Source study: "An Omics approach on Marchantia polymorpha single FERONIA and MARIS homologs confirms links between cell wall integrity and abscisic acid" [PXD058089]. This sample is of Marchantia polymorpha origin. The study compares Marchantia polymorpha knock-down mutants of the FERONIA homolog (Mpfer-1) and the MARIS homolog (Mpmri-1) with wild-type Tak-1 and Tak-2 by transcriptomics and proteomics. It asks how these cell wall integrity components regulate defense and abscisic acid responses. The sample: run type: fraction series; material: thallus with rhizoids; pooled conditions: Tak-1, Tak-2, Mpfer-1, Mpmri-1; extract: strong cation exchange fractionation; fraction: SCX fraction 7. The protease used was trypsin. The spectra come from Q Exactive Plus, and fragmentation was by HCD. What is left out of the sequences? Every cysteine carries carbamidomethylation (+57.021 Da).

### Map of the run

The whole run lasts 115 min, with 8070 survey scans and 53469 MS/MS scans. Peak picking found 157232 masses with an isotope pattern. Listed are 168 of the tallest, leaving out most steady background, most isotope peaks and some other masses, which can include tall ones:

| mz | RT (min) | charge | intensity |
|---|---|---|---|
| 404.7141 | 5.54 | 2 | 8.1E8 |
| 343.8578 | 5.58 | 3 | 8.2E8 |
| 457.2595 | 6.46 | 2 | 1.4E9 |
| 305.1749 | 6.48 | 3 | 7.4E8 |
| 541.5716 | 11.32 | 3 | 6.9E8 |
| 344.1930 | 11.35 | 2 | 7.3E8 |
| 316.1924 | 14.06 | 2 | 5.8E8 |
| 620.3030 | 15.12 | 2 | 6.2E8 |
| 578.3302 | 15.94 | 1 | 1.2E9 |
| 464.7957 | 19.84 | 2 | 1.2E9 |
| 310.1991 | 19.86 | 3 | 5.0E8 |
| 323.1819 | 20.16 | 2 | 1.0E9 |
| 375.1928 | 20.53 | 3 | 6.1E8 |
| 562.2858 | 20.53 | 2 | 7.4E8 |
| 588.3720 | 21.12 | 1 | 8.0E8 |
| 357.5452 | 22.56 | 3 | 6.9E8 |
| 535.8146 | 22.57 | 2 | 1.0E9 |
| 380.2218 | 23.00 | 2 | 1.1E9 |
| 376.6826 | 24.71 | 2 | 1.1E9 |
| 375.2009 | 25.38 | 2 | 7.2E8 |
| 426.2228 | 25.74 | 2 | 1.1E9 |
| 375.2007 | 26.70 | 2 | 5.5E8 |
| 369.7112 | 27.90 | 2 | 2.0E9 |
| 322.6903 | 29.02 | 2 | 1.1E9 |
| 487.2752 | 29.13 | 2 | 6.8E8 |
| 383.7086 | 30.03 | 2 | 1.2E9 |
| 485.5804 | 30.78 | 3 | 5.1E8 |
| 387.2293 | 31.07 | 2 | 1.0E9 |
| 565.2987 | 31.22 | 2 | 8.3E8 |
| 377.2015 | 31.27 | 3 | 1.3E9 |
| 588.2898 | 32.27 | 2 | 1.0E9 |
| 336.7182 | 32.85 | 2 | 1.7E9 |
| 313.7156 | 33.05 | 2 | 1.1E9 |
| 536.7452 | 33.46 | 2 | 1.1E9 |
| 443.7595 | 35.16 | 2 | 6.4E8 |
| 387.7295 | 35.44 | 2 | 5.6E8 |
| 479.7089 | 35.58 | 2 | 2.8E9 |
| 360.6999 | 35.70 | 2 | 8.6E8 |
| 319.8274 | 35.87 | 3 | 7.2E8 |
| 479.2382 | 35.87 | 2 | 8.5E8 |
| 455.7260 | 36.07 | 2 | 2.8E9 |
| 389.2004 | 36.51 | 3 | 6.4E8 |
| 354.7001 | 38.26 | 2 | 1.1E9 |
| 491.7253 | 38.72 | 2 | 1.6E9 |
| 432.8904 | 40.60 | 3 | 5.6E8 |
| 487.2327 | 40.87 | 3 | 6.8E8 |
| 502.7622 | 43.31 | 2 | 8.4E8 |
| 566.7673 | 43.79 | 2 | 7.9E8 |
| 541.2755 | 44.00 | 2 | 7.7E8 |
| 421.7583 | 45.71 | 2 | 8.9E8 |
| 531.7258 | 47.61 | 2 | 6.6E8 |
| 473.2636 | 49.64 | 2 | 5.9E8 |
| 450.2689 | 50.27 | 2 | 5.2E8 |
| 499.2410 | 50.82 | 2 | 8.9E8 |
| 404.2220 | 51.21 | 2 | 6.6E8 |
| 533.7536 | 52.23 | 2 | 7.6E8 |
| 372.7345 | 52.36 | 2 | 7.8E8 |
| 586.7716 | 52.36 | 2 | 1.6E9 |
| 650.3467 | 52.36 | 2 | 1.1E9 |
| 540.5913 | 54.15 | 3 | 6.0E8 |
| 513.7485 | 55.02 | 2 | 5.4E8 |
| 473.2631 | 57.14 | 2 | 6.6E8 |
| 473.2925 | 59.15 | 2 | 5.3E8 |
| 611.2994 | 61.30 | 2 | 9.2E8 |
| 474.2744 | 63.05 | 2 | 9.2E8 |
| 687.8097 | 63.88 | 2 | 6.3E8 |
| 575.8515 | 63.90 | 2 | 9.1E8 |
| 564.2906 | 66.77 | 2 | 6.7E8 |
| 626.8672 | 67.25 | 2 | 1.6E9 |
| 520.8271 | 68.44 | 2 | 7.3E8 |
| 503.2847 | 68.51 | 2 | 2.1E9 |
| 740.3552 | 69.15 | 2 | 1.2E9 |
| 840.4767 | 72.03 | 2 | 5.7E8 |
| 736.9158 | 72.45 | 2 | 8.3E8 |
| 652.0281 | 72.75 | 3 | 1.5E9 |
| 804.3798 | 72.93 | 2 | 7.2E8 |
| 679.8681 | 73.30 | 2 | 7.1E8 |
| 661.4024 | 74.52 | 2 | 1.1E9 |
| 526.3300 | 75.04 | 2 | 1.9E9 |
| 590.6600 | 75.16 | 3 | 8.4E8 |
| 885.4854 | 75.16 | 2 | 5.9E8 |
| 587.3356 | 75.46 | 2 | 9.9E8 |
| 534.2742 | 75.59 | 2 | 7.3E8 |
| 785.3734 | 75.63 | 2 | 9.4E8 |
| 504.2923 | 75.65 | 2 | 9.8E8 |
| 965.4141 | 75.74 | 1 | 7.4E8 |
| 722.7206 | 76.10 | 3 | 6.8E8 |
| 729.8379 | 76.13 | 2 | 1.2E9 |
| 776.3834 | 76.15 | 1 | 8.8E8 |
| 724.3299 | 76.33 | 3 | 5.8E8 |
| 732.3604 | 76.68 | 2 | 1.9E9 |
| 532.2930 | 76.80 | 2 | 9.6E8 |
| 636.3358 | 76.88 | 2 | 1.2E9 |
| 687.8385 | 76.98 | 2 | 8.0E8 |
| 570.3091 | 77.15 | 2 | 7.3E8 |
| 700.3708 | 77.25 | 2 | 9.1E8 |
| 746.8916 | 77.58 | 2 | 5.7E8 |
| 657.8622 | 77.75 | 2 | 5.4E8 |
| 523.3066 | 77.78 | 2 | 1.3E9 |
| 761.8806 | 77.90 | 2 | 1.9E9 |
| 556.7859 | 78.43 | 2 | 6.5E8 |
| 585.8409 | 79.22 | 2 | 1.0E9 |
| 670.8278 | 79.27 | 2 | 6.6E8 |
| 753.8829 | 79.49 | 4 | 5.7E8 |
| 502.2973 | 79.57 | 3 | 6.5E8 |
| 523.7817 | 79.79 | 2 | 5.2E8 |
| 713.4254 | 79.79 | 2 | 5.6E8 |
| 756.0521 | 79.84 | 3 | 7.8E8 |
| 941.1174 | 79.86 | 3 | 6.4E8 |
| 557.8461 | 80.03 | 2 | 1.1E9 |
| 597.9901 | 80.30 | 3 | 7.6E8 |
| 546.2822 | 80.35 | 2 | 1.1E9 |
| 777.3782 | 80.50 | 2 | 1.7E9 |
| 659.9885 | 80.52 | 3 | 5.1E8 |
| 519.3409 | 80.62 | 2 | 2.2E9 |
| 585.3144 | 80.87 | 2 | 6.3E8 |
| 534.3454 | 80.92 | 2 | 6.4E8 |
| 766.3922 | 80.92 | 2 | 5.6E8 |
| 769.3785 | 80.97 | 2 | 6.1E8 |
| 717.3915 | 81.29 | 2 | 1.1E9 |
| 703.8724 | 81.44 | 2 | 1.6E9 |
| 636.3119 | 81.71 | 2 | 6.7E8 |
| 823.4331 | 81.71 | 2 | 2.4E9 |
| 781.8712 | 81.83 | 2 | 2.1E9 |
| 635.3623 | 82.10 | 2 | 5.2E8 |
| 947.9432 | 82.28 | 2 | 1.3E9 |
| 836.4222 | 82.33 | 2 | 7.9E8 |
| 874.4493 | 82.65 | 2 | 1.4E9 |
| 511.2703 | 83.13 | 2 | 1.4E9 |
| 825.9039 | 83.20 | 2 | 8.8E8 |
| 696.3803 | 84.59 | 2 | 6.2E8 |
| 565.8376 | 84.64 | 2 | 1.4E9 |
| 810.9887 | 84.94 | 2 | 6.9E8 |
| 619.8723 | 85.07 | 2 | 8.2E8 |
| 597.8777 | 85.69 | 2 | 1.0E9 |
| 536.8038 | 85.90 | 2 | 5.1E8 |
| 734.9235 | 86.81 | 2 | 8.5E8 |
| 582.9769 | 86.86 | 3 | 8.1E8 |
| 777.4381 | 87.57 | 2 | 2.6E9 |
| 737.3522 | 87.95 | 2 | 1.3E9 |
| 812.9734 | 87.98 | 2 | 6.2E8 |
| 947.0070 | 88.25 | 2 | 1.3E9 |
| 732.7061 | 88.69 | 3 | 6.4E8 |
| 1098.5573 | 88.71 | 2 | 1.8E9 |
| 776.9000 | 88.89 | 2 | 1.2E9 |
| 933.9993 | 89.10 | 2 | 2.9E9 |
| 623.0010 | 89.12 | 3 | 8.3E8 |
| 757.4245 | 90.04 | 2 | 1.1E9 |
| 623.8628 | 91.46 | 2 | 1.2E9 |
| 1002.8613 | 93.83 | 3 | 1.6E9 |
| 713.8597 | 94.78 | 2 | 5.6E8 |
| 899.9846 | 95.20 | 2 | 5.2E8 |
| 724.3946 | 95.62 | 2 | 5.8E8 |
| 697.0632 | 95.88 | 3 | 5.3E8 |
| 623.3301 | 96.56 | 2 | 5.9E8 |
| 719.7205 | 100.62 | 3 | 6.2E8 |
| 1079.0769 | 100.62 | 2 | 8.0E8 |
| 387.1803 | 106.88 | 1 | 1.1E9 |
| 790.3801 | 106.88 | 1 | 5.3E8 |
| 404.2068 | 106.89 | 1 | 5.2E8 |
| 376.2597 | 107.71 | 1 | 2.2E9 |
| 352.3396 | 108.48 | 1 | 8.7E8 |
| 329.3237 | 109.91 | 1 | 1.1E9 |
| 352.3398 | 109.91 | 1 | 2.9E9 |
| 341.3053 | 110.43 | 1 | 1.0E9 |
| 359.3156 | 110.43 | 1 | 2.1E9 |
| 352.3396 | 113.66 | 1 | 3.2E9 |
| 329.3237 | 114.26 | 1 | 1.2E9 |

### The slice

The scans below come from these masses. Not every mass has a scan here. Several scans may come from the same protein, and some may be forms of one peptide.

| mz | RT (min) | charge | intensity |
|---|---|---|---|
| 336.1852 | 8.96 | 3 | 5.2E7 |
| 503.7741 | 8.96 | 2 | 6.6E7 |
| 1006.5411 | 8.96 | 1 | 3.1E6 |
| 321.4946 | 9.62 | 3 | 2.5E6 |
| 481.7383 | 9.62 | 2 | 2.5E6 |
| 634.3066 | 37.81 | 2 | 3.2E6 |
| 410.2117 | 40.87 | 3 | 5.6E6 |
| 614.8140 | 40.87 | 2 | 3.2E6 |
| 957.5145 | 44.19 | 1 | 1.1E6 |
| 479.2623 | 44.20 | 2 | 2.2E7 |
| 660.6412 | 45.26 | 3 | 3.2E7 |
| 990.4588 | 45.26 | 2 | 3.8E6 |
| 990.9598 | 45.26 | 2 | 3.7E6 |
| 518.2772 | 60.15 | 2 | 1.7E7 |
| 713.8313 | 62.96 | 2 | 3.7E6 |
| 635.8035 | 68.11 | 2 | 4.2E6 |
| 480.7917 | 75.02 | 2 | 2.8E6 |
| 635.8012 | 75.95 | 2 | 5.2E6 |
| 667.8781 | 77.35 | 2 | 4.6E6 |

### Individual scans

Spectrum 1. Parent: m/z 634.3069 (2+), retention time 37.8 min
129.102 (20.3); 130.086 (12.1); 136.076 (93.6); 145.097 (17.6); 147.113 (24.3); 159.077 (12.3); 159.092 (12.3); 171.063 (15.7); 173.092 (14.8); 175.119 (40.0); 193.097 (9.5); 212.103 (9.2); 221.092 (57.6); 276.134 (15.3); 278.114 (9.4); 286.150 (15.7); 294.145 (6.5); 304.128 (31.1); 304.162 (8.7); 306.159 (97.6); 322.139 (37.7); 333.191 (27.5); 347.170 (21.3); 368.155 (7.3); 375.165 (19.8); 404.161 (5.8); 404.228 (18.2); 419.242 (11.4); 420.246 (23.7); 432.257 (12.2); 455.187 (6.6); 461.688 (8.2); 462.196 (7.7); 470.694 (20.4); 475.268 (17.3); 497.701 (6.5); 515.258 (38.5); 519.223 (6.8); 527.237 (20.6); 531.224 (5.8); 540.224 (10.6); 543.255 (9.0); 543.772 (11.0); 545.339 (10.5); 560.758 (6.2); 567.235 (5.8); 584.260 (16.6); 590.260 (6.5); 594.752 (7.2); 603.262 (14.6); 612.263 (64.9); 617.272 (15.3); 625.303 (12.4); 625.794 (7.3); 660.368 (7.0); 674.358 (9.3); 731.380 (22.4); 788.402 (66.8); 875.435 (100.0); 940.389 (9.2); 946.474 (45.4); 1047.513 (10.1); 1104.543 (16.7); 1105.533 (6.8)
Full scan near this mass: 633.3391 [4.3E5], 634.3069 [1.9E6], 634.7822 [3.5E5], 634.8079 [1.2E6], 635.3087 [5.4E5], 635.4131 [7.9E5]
Possible identities:
1. YGTASGGAQAAWK, probability 99%
Assignments:
129.102,y1-H2O
130.086,y1-NH3
136.076,imm(Y)
145.097,int(TA-CO)
147.113,y1
159.077,int(GT)
159.092,imm(W)
173.092,int(TA)
193.097,a2
221.092,b2
294.145,a3
304.128,b3-H2O
322.139,b3
333.191,y2
375.165,b4-H2O
404.228,y3
462.196,b5-H2O
475.268,y4
515.258,y11-H2O 2+
519.223,b6-H2O
543.772,y12-H2O 2+
625.303,precursor-H2O 2+
625.794,precursor-NH3 2+
674.358,y6
731.380,y7
788.402,y8
875.435,y9
946.474,y10
1047.513,y11
1104.543,y12

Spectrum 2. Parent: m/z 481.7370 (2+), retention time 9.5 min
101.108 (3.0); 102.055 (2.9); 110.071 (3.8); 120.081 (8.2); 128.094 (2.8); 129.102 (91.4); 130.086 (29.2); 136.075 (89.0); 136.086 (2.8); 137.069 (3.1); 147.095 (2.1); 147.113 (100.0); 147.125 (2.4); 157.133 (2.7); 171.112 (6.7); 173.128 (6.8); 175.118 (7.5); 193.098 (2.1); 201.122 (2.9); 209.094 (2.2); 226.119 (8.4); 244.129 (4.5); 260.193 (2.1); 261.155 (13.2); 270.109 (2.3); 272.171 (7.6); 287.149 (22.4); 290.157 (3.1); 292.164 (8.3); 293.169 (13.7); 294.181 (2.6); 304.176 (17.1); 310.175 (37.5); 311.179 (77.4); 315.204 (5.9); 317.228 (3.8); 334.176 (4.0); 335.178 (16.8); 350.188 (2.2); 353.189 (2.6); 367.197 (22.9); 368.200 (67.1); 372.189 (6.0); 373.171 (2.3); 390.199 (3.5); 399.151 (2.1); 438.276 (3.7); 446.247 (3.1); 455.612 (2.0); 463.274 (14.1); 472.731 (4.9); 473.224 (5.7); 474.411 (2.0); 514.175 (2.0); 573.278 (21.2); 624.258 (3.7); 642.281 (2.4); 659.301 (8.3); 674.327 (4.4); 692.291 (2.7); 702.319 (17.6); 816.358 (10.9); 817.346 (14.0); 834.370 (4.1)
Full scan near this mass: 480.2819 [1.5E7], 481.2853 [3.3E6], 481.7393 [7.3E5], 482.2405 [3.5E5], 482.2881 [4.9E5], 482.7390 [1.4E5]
Possible identities:
1. FRPGDENK, probability 98%
Assignments:
101.108,imm(K)
102.055,imm(E)
120.081,imm(F)
129.102,y1-H2O
130.086,y1-NH3
147.113,y1
244.129,y2-NH3
261.155,y2
270.109,int(PGD)
287.149,b2-NH3
304.176,b2
372.189,y3-H2O
373.171,y3-NH3
390.199,y3
399.151,int(PGDE)
472.731,precursor-H2O 2+
473.224,precursor-NH3 2+
573.278,b5
659.301,y6
674.327,a6
702.319,b6
816.358,b7

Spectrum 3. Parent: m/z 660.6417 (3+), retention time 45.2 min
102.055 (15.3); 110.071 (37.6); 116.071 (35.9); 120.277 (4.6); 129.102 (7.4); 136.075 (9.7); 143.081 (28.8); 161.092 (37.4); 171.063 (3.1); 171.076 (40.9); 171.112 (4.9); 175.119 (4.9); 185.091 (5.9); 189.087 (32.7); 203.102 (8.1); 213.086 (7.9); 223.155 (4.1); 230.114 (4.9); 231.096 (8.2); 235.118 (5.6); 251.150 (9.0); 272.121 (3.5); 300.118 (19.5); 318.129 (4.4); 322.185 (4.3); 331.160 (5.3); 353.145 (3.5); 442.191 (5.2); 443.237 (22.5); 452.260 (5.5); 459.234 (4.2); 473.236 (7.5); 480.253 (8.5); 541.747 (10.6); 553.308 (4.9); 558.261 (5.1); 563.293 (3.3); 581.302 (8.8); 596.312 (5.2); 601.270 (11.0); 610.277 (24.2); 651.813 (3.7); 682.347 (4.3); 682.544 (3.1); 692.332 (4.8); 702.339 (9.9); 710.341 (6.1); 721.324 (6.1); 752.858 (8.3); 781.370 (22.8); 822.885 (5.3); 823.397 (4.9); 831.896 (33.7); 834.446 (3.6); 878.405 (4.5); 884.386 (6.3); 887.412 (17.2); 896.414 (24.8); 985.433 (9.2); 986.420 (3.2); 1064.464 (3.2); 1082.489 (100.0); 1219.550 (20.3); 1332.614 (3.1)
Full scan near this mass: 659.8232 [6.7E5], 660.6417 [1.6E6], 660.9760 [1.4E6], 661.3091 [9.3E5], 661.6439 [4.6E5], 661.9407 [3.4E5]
Possible identities:
1. STETGTAIHPTYYDNGPR, probability 99%
Assignments:
102.055,imm(E)
110.071,imm(H)
136.075,imm(Y)
161.092,a2
171.076,b2-H2O
175.119,y1
189.087,b2
203.102,int(TE-CO)
213.086,int(TE-H2O)
223.155,int(IH-CO)
230.114,int(GTA)
231.096,int(TE)
235.118,int(HP)
251.150,int(IH)
300.118,b3-H2O
318.129,b3
322.185,int(AIH)
331.160,int(TGTA)
443.237,y4
541.747,y9 2+
558.261,y5
601.270,y10-H2O 2+
610.277,y10 2+
702.339,y12 2+
721.324,y6
752.858,y13 2+
781.370,y14 2+
822.885,y15-H2O 2+
831.896,y15 2+
884.386,y7
887.412,y16-H2O 2+
896.414,y16 2+
985.433,y8
1082.489,y9
1219.550,y10

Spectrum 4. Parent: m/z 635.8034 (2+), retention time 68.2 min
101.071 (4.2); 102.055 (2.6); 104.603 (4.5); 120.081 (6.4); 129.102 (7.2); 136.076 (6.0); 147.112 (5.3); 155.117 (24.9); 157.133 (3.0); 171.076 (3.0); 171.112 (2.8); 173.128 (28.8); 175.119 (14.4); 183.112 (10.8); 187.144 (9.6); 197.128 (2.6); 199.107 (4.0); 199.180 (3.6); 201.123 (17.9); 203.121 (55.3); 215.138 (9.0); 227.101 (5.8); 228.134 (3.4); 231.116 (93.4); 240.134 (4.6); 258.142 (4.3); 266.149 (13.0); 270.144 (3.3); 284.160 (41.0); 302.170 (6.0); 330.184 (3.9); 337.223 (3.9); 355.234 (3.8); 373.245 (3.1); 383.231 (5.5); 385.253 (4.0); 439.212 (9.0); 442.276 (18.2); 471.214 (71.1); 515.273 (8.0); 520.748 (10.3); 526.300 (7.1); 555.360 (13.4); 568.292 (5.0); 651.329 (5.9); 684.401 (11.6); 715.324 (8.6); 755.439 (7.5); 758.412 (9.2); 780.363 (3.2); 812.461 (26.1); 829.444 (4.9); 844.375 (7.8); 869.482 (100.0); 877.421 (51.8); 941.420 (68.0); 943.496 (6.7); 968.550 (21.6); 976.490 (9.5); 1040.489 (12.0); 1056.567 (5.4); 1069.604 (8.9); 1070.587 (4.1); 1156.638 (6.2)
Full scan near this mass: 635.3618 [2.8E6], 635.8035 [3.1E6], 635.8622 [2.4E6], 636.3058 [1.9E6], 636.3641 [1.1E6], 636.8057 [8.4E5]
Possible identities:
1. VMVPEM[Oxidation]MYVR, probability 95%
Assignments:
102.055,imm(E)
136.076,imm(Y)
175.119,y1
203.121,a2
231.116,b2
330.184,b3
439.212,y7-CH4SO 2+
471.214,y7 2+
520.748,y8 2+
568.292,y4
651.329,y5-CH4SO
715.324,y5
844.375,y6
877.421,y7-CH4SO
941.420,y7
976.490,y8-CH4SO
1040.489,y8
Probably mixed in: LSTVGGAEIGPLR [z=2] - b2 201.123, b3 302.170, y3 385.253, y4 442.276, y5 555.360, y6 684.401, y7 755.439, y8 812.461, y9 869.482, y10 968.550, y11 1069.604

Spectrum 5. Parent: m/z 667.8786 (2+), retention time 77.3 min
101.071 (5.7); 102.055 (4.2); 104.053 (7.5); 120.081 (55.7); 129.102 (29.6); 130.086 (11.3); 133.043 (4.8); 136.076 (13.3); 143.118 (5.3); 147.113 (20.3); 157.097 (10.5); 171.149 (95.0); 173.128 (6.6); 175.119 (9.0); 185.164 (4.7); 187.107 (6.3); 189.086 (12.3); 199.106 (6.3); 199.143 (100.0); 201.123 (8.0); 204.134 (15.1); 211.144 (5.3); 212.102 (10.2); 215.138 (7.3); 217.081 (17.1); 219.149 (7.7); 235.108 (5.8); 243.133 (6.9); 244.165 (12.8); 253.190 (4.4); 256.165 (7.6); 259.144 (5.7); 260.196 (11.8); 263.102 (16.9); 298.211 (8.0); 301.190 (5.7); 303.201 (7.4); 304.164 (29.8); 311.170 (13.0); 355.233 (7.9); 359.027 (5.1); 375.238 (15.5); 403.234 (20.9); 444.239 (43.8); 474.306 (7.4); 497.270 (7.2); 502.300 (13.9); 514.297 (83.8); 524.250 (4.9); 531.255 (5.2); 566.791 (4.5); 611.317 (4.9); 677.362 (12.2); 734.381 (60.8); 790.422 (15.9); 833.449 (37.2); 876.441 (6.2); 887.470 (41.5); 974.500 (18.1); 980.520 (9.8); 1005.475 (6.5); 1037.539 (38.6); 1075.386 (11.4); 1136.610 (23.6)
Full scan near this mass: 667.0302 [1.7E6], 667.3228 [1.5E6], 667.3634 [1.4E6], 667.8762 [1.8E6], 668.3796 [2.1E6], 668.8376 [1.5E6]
Possible identities:
1. VVVGFVGYPNVGK, probability 99%
Assignments:
120.081,imm(F)
129.102,y1-H2O
130.086,y1-NH3
136.076,imm(Y)
147.113,y1
157.097,int(VG)
171.149,a2
187.107,y2-NH3
199.143,b2
204.134,y2
212.102,int(PN)
256.165,int(VVG)
298.211,b3
303.201,y3
304.164,int(VGF)
311.170,int(PNV)
355.233,b4
403.234,int(VVGF)
474.306,a5
497.270,y5-NH3
502.300,b5
514.297,y5
677.362,y6
734.381,y7
833.449,y8
980.520,y9
1037.539,y10
1136.610,y11

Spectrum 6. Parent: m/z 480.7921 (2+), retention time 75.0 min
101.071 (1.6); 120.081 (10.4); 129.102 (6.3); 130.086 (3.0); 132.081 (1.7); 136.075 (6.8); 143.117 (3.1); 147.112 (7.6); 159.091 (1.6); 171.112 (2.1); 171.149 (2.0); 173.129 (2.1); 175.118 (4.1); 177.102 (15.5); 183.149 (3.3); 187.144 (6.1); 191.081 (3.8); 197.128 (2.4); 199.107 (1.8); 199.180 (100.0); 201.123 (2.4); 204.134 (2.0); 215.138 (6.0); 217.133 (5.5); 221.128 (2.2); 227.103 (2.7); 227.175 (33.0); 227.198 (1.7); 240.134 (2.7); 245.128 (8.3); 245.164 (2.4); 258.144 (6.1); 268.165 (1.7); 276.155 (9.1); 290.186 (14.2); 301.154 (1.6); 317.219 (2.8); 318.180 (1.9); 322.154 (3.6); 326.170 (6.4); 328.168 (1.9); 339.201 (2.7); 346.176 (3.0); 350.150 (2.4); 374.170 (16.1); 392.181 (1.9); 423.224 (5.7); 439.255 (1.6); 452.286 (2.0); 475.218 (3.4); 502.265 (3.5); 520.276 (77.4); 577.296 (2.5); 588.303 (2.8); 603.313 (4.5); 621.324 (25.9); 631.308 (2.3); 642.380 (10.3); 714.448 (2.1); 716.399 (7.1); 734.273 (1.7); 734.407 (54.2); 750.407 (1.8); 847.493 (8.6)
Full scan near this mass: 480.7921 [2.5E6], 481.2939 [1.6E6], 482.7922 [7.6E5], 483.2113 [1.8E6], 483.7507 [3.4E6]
Possible identities:
1. LIITPFEK, probability 99%
Assignments:
120.081,imm(F)
129.102,y1-H2O
130.086,y1-NH3
147.112,y1
171.112,int(TP-CO)
187.144,int(IT-CO)
197.128,int(IT-H2O)
199.107,int(TP)
199.180,a2
215.138,int(IT)
217.133,int(PF-CO)
227.175,b2
245.128,int(PF)
258.144,y2-H2O
276.155,y2
328.168,int(TPF-H2O)
346.176,int(TPF)
374.170,int(PFE)
423.224,y3
475.218,int(TPFE)
502.265,y4-H2O
520.276,y4
603.313,y5-H2O
621.324,y5
716.399,y6-H2O
734.407,y6
847.493,y7

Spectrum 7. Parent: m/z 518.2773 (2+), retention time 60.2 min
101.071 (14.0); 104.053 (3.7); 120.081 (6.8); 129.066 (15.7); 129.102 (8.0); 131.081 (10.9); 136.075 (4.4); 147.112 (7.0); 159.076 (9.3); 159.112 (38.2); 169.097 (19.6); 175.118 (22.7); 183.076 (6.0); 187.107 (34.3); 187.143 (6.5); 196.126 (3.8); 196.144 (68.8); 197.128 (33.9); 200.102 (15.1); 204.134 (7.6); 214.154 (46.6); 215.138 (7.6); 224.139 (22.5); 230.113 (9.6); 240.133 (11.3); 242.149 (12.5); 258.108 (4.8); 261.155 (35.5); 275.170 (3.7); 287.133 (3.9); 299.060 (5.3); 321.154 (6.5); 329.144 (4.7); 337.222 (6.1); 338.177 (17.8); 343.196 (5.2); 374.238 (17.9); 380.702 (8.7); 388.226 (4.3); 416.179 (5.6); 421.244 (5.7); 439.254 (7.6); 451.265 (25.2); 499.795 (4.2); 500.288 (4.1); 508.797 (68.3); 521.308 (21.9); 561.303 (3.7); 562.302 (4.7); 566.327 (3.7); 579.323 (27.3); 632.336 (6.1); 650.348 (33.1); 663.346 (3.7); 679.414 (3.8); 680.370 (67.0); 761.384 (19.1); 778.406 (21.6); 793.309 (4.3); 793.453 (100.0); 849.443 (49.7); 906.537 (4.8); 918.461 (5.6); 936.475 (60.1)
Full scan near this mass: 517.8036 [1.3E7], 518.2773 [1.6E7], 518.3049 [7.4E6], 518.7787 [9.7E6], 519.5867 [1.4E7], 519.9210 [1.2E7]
Possible identities:
1. VSAQEFLGGK, probability 99%
Assignments:
101.071,imm(Q)
120.081,imm(F)
129.102,y1-H2O
147.112,y1
159.112,a2
169.097,b2-H2O
187.107,b2
204.134,y2
240.133,b3-H2O
261.155,y3
287.133,int(SAQ)
329.144,int(AQE)
374.238,y4
380.702,y7-H2O 2+
416.179,int(SAQE)
521.308,y5
632.336,y6-H2O
650.348,y6
761.384,y7-NH3
778.406,y7
849.443,y8
918.461,y9-H2O
936.475,y9

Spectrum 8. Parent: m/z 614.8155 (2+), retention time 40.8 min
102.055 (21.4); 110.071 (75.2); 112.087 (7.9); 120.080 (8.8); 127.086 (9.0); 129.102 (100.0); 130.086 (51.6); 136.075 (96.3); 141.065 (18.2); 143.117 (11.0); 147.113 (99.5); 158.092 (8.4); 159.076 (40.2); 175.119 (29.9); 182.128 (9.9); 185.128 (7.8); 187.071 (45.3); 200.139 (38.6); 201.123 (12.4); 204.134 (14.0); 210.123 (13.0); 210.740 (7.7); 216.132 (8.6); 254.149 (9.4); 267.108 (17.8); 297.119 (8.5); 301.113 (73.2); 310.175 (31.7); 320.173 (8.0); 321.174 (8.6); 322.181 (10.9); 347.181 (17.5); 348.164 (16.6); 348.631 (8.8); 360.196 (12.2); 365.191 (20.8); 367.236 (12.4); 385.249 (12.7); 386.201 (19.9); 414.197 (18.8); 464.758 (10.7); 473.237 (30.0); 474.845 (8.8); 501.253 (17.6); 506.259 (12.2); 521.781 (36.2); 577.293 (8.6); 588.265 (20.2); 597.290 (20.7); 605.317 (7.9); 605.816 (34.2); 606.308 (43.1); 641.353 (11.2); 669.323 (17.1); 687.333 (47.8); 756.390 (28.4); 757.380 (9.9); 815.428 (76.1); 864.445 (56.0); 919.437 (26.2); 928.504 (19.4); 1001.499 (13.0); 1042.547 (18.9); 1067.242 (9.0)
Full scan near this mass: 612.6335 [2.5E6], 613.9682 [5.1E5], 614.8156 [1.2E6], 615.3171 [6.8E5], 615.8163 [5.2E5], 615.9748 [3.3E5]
Possible identities:
1. GENIKVDYYK, probability 99%
Assignments:
102.055,imm(E)
129.102,y1-H2O
130.086,y1-NH3
136.075,imm(Y)
147.113,y1
159.076,a2
187.071,b2
301.113,b3
310.175,y2
386.201,a4
414.197,b4
464.758,y7 2+
473.237,y3
506.259,int(KVDY)
521.781,y8 2+
577.293,y9-H2O 2+
588.265,y4
641.353,b6
669.323,y5-H2O
687.333,y5
756.390,b7
815.428,y6
928.504,y7
1042.547,y8

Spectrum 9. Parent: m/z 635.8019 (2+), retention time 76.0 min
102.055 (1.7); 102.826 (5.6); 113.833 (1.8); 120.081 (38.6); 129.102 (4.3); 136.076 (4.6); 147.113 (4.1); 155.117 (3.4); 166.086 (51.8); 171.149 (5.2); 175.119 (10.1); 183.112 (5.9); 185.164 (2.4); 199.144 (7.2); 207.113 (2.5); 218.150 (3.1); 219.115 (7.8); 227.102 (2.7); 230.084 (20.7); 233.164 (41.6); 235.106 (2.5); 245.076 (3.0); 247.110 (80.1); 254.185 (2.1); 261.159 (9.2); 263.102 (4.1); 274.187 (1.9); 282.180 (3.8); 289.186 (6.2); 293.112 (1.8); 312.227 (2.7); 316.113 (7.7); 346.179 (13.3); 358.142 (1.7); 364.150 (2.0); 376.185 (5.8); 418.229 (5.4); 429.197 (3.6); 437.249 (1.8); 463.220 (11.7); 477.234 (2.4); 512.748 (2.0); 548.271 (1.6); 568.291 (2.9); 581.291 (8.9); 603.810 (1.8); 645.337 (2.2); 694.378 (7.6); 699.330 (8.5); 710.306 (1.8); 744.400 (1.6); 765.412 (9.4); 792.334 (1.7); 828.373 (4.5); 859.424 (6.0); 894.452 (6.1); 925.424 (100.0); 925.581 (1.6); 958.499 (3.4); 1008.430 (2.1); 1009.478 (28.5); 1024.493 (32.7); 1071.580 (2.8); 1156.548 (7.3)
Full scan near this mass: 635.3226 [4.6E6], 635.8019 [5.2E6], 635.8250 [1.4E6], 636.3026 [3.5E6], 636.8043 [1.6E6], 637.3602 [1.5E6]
Possible identities:
1. VM[Oxidation]VPEMMYVR, probability 99%
Assignments:
102.055,imm(E)
136.076,imm(Y)
175.119,y1
183.112,b2-CH4SO
219.115,a2
227.102,int(PE)
247.110,b2
274.187,y2
282.180,b3-CH4SO
346.179,b3
358.142,int(PEM)
437.249,y3
463.220,y7 2+
512.748,y8 2+
568.291,y4
699.330,y5
828.373,y6
925.424,y7
1024.493,y8
Probably mixed in: LFDEALYEAAK [z=2] - y1 147.113, y2 218.150, b2 261.159, y3 289.186, b3 376.185, y4 418.229, y5 581.291, y6 694.378, y7 765.412, y8 894.452, y9 1009.478, y10 1156.548

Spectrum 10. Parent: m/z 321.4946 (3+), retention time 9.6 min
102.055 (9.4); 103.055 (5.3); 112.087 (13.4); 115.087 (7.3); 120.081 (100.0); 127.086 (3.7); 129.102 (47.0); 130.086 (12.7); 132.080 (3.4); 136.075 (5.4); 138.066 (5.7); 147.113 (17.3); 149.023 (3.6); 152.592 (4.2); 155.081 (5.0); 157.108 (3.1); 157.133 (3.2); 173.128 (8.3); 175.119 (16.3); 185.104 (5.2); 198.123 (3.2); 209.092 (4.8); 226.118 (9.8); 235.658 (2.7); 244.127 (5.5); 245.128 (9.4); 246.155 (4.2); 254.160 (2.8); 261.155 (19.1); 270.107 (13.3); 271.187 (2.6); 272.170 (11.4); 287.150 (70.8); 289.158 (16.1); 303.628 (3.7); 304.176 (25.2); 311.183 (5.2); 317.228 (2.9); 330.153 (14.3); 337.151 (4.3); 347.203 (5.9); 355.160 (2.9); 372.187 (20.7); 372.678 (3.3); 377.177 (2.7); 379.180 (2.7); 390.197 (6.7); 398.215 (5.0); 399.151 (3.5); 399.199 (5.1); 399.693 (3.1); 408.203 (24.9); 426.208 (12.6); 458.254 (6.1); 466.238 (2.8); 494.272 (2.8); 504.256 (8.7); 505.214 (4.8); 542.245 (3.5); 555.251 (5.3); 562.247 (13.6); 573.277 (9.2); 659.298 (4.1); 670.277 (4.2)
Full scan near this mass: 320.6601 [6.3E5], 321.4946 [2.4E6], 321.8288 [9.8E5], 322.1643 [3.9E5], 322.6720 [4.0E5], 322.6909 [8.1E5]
Same neutral mass as scan 2, in a different charge state and at about the same time. Recurring here: scan 2's b2, b5, y1, y2, y3 and y6.
Possible identities:
1. FRPGDENK, probability 99%
Assignments:
102.055,imm(E)
112.087,imm(R-NH3)
120.081,imm(F)
127.086,int(PG-CO)
129.102,y1-H2O
130.086,y1-NH3
147.113,y1
152.592,b2 2+
155.081,int(PG)
244.127,y2-NH3
254.160,int(RP)
261.155,y2
270.107,int(PGD)
287.150,b2-NH3
304.176,b2
311.183,int(RPG)
330.153,y6 2+
372.187,y3-H2O
390.197,y3
399.151,int(PGDE)
399.199,y7-H2O 2+
399.693,y7-NH3 2+
408.203,y7 2+
426.208,int(RPGD)
458.254,b4
562.247,y5
573.277,b5
659.298,y6

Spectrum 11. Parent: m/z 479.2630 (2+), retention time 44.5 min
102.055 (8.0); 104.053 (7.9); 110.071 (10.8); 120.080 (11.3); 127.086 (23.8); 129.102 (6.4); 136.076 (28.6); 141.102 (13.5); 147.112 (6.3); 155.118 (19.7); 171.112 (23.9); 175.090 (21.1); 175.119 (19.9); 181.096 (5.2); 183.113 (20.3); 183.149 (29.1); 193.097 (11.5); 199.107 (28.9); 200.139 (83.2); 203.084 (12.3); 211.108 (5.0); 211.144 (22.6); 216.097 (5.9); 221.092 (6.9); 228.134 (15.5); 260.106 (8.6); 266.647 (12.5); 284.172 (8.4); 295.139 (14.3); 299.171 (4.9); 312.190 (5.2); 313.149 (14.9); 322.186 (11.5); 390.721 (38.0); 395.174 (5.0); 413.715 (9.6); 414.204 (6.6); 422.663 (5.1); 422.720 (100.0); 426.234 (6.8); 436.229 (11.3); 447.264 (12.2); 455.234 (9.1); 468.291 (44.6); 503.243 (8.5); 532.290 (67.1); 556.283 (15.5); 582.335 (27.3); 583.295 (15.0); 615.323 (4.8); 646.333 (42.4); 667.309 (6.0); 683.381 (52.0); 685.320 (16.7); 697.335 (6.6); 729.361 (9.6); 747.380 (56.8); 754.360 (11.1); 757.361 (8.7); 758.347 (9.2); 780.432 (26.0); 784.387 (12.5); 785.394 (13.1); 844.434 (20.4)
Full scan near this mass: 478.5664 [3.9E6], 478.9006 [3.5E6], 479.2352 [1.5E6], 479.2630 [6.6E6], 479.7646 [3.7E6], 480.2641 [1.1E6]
Possible identities:
1. LPTNPIM[Oxidation]R, probability 99%
Assignments:
104.053,imm(M)
175.119,y1
183.149,a2
211.144,b2
266.647,y4 2+
295.139,int(PTN-H2O)
312.190,b3
313.149,int(PTN)
390.721,y7-CH4SO 2+
413.715,y7-H2O 2+
414.204,y7-NH3 2+
422.720,y7 2+
426.234,b4
447.264,precursor-CH4SO 2+
468.291,y4-CH4SO
532.290,y4
582.335,y5-CH4SO
646.333,y5
683.381,y6-CH4SO
747.380,y6
780.432,y7-CH4SO
844.434,y7

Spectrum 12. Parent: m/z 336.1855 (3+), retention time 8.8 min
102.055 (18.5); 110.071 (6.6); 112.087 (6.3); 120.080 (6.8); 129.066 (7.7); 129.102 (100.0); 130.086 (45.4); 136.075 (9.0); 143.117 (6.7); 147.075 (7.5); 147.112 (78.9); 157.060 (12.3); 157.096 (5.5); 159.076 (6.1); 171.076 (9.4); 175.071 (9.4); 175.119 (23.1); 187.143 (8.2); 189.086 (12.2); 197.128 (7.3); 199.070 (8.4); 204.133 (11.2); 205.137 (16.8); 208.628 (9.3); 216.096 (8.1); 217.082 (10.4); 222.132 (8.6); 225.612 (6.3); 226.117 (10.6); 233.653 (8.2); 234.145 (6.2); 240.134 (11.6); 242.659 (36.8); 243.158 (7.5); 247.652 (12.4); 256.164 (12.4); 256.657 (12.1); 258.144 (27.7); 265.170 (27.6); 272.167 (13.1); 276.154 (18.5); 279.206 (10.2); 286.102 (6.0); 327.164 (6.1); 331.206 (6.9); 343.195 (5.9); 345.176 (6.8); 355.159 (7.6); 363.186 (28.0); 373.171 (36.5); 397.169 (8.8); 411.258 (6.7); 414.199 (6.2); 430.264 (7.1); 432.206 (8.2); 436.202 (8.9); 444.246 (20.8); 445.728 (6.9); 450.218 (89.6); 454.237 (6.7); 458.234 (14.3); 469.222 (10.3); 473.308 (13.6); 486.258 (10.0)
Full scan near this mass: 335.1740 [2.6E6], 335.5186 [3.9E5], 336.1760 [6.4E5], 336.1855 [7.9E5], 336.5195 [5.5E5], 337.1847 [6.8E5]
Possible identities:
1. VKDTLSSEK, probability 99%
Assignments:
102.055,imm(E)
129.102,y1-H2O
130.086,y1-NH3
147.112,y1
225.612,y4 2+
258.144,y2-H2O
276.154,y2
343.195,b3
345.176,y3-H2O
363.186,y3
432.206,y4-H2O
444.246,b4
445.728,y8-NH3 2+
450.218,y4
454.237,y8 2+

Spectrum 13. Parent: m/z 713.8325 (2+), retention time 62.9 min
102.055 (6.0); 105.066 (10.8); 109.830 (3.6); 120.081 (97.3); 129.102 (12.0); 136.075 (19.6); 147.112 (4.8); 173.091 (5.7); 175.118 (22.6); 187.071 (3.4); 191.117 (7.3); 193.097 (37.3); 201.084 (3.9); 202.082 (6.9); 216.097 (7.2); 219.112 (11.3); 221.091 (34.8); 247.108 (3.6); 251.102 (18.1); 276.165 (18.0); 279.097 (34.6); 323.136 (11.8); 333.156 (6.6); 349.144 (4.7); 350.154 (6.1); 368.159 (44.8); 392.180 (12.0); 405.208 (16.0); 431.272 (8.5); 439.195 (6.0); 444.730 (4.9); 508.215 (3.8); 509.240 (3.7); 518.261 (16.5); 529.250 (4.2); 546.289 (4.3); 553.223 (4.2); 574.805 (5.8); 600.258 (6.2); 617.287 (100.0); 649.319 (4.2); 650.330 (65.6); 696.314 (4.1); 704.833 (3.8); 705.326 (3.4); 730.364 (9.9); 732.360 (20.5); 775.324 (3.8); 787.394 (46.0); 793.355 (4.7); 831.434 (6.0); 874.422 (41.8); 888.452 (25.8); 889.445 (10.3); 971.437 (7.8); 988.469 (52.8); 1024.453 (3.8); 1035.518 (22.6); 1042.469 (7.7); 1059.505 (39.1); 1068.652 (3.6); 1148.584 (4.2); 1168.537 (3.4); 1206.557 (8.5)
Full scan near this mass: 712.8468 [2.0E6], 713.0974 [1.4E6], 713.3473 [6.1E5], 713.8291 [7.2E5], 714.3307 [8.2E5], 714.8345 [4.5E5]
Possible identities:
1. GYFANSGLPDETR, probability 99%
Assignments:
102.055,imm(E)
120.081,imm(F)
136.075,imm(Y)
175.118,y1
191.117,int(FA-CO)
193.097,a2
202.082,int(NS)
219.112,int(FA)
221.091,b2
276.165,y2
333.156,int(FAN)
350.154,b3-H2O
368.159,b3
405.208,y3
439.195,b4
600.258,y5-NH3
617.287,y5
704.833,precursor-H2O 2+
705.326,precursor-NH3 2+
730.364,y6
787.394,y7
793.355,b8-NH3
874.422,y8
971.437,y9-NH3
988.469,y9
1042.469,y10-NH3
1059.505,y10
1206.557,y11

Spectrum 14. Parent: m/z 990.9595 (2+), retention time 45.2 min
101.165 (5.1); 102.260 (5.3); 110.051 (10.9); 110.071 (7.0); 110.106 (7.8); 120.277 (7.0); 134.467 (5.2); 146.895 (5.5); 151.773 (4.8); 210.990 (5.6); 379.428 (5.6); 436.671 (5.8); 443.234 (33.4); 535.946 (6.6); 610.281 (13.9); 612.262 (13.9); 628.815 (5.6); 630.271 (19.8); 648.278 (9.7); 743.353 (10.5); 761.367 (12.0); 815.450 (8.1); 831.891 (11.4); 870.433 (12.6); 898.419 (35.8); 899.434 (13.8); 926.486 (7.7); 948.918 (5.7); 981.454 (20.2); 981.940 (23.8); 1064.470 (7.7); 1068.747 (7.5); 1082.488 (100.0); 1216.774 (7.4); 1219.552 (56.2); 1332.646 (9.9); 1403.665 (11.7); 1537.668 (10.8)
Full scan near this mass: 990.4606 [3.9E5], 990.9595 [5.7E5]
Possible identities:
1. STETGTAIHPTYYDNGPR isolated at M+1, probability 90%
Assignments:
110.071,imm(H)
443.234,y4
610.281,y10 2+
630.271,b7-H2O
648.278,b7
743.353,b8-H2O
761.367,b8
831.891,y15 2+
870.433,a9
898.419,b9
981.454,precursor-H2O 2+
981.940,precursor-NH3 2+
1064.470,y9-H2O
1082.488,y9
1219.552,y10
1332.646,y11
1403.665,y12
1537.668,b14

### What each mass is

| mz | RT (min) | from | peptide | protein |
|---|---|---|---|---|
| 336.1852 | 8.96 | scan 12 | VKDTLSSEK | Tyrosinase copper-binding domain-containing protein (A0AAF6BK96) |
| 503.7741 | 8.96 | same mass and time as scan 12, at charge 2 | VKDTLSSEK | Tyrosinase copper-binding domain-containing protein (A0AAF6BK96) |
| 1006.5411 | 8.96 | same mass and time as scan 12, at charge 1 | VKDTLSSEK | Tyrosinase copper-binding domain-containing protein (A0AAF6BK96) |
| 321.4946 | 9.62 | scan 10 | FRPGDENK | Tyrosinase copper-binding domain-containing protein (A0AAF6BK96) |
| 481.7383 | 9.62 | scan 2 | FRPGDENK | Tyrosinase copper-binding domain-containing protein (A0AAF6BK96) |
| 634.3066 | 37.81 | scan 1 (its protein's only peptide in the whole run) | YGTASGGAQAAWK | Alpha-N-acetylglucosaminidase (A0AAF6BSU9) (rests on one peptide) |
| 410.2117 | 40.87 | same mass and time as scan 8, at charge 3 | GENIKVDYYK | Lectin 2a (A0AAF6AT37) |
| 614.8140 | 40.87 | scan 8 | GENIKVDYYK | Lectin 2a (A0AAF6AT37) |
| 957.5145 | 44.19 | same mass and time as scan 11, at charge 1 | LPTNPIM[Oxidation]R | Tyrosinase copper-binding domain-containing protein (A0AAF6BK96) |
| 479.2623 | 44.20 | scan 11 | LPTNPIM[Oxidation]R | Tyrosinase copper-binding domain-containing protein (A0AAF6BK96) |
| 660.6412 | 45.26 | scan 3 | STETGTAIHPTYYDNGPR | Lectin 2a (A0AAF6AT37) |
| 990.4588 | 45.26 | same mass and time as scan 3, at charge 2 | STETGTAIHPTYYDNGPR | Lectin 2a (A0AAF6AT37) |
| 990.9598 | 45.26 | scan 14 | STETGTAIHPTYYDNGPR isolated at M+1 | Lectin 2a (A0AAF6AT37) |
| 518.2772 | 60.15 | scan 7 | VSAQEFLGGK | Tyrosinase copper-binding domain-containing protein (A0AAF6BK96) |
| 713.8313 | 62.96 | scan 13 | GYFANSGLPDETR | CP-type G domain-containing protein (A0AAF6BTU2) |
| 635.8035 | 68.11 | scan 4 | VMVPEM[Oxidation]MYVR | Tyrosinase copper-binding domain-containing protein (A0AAF6BK96) |
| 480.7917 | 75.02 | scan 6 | LIITPFEK | CP-type G domain-containing protein (A0AAF6BTU2) |
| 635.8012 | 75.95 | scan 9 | VM[Oxidation]VPEMMYVR | Tyrosinase copper-binding domain-containing protein (A0AAF6BK96) |
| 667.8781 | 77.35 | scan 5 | VVVGFVGYPNVGK | CP-type G domain-containing protein (A0AAF6BTU2) |

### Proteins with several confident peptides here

- Scans 2, 4, 7, 9, 10, 11 and 12: 5 peptides of Tyrosinase copper-binding domain-containing protein (Mp_5g19980, A0AAF6BK96). These scans cover residues 80-87, 272-281, 395-403, 492-501 and 584-591 of its 603 residues.
- Scans 3, 8 and 14: 2 peptides of Lectin 2a (Mp_1g22380, A0AAF6AT37). These scans cover residues 85-102 and 120-129 of its 142 residues.
- Scans 5, 6 and 13: 3 peptides of CP-type G domain-containing protein (Mp_6g19500, A0AAF6BTU2). These scans cover residues 145-152, 335-347 and 466-478 of its 694 residues.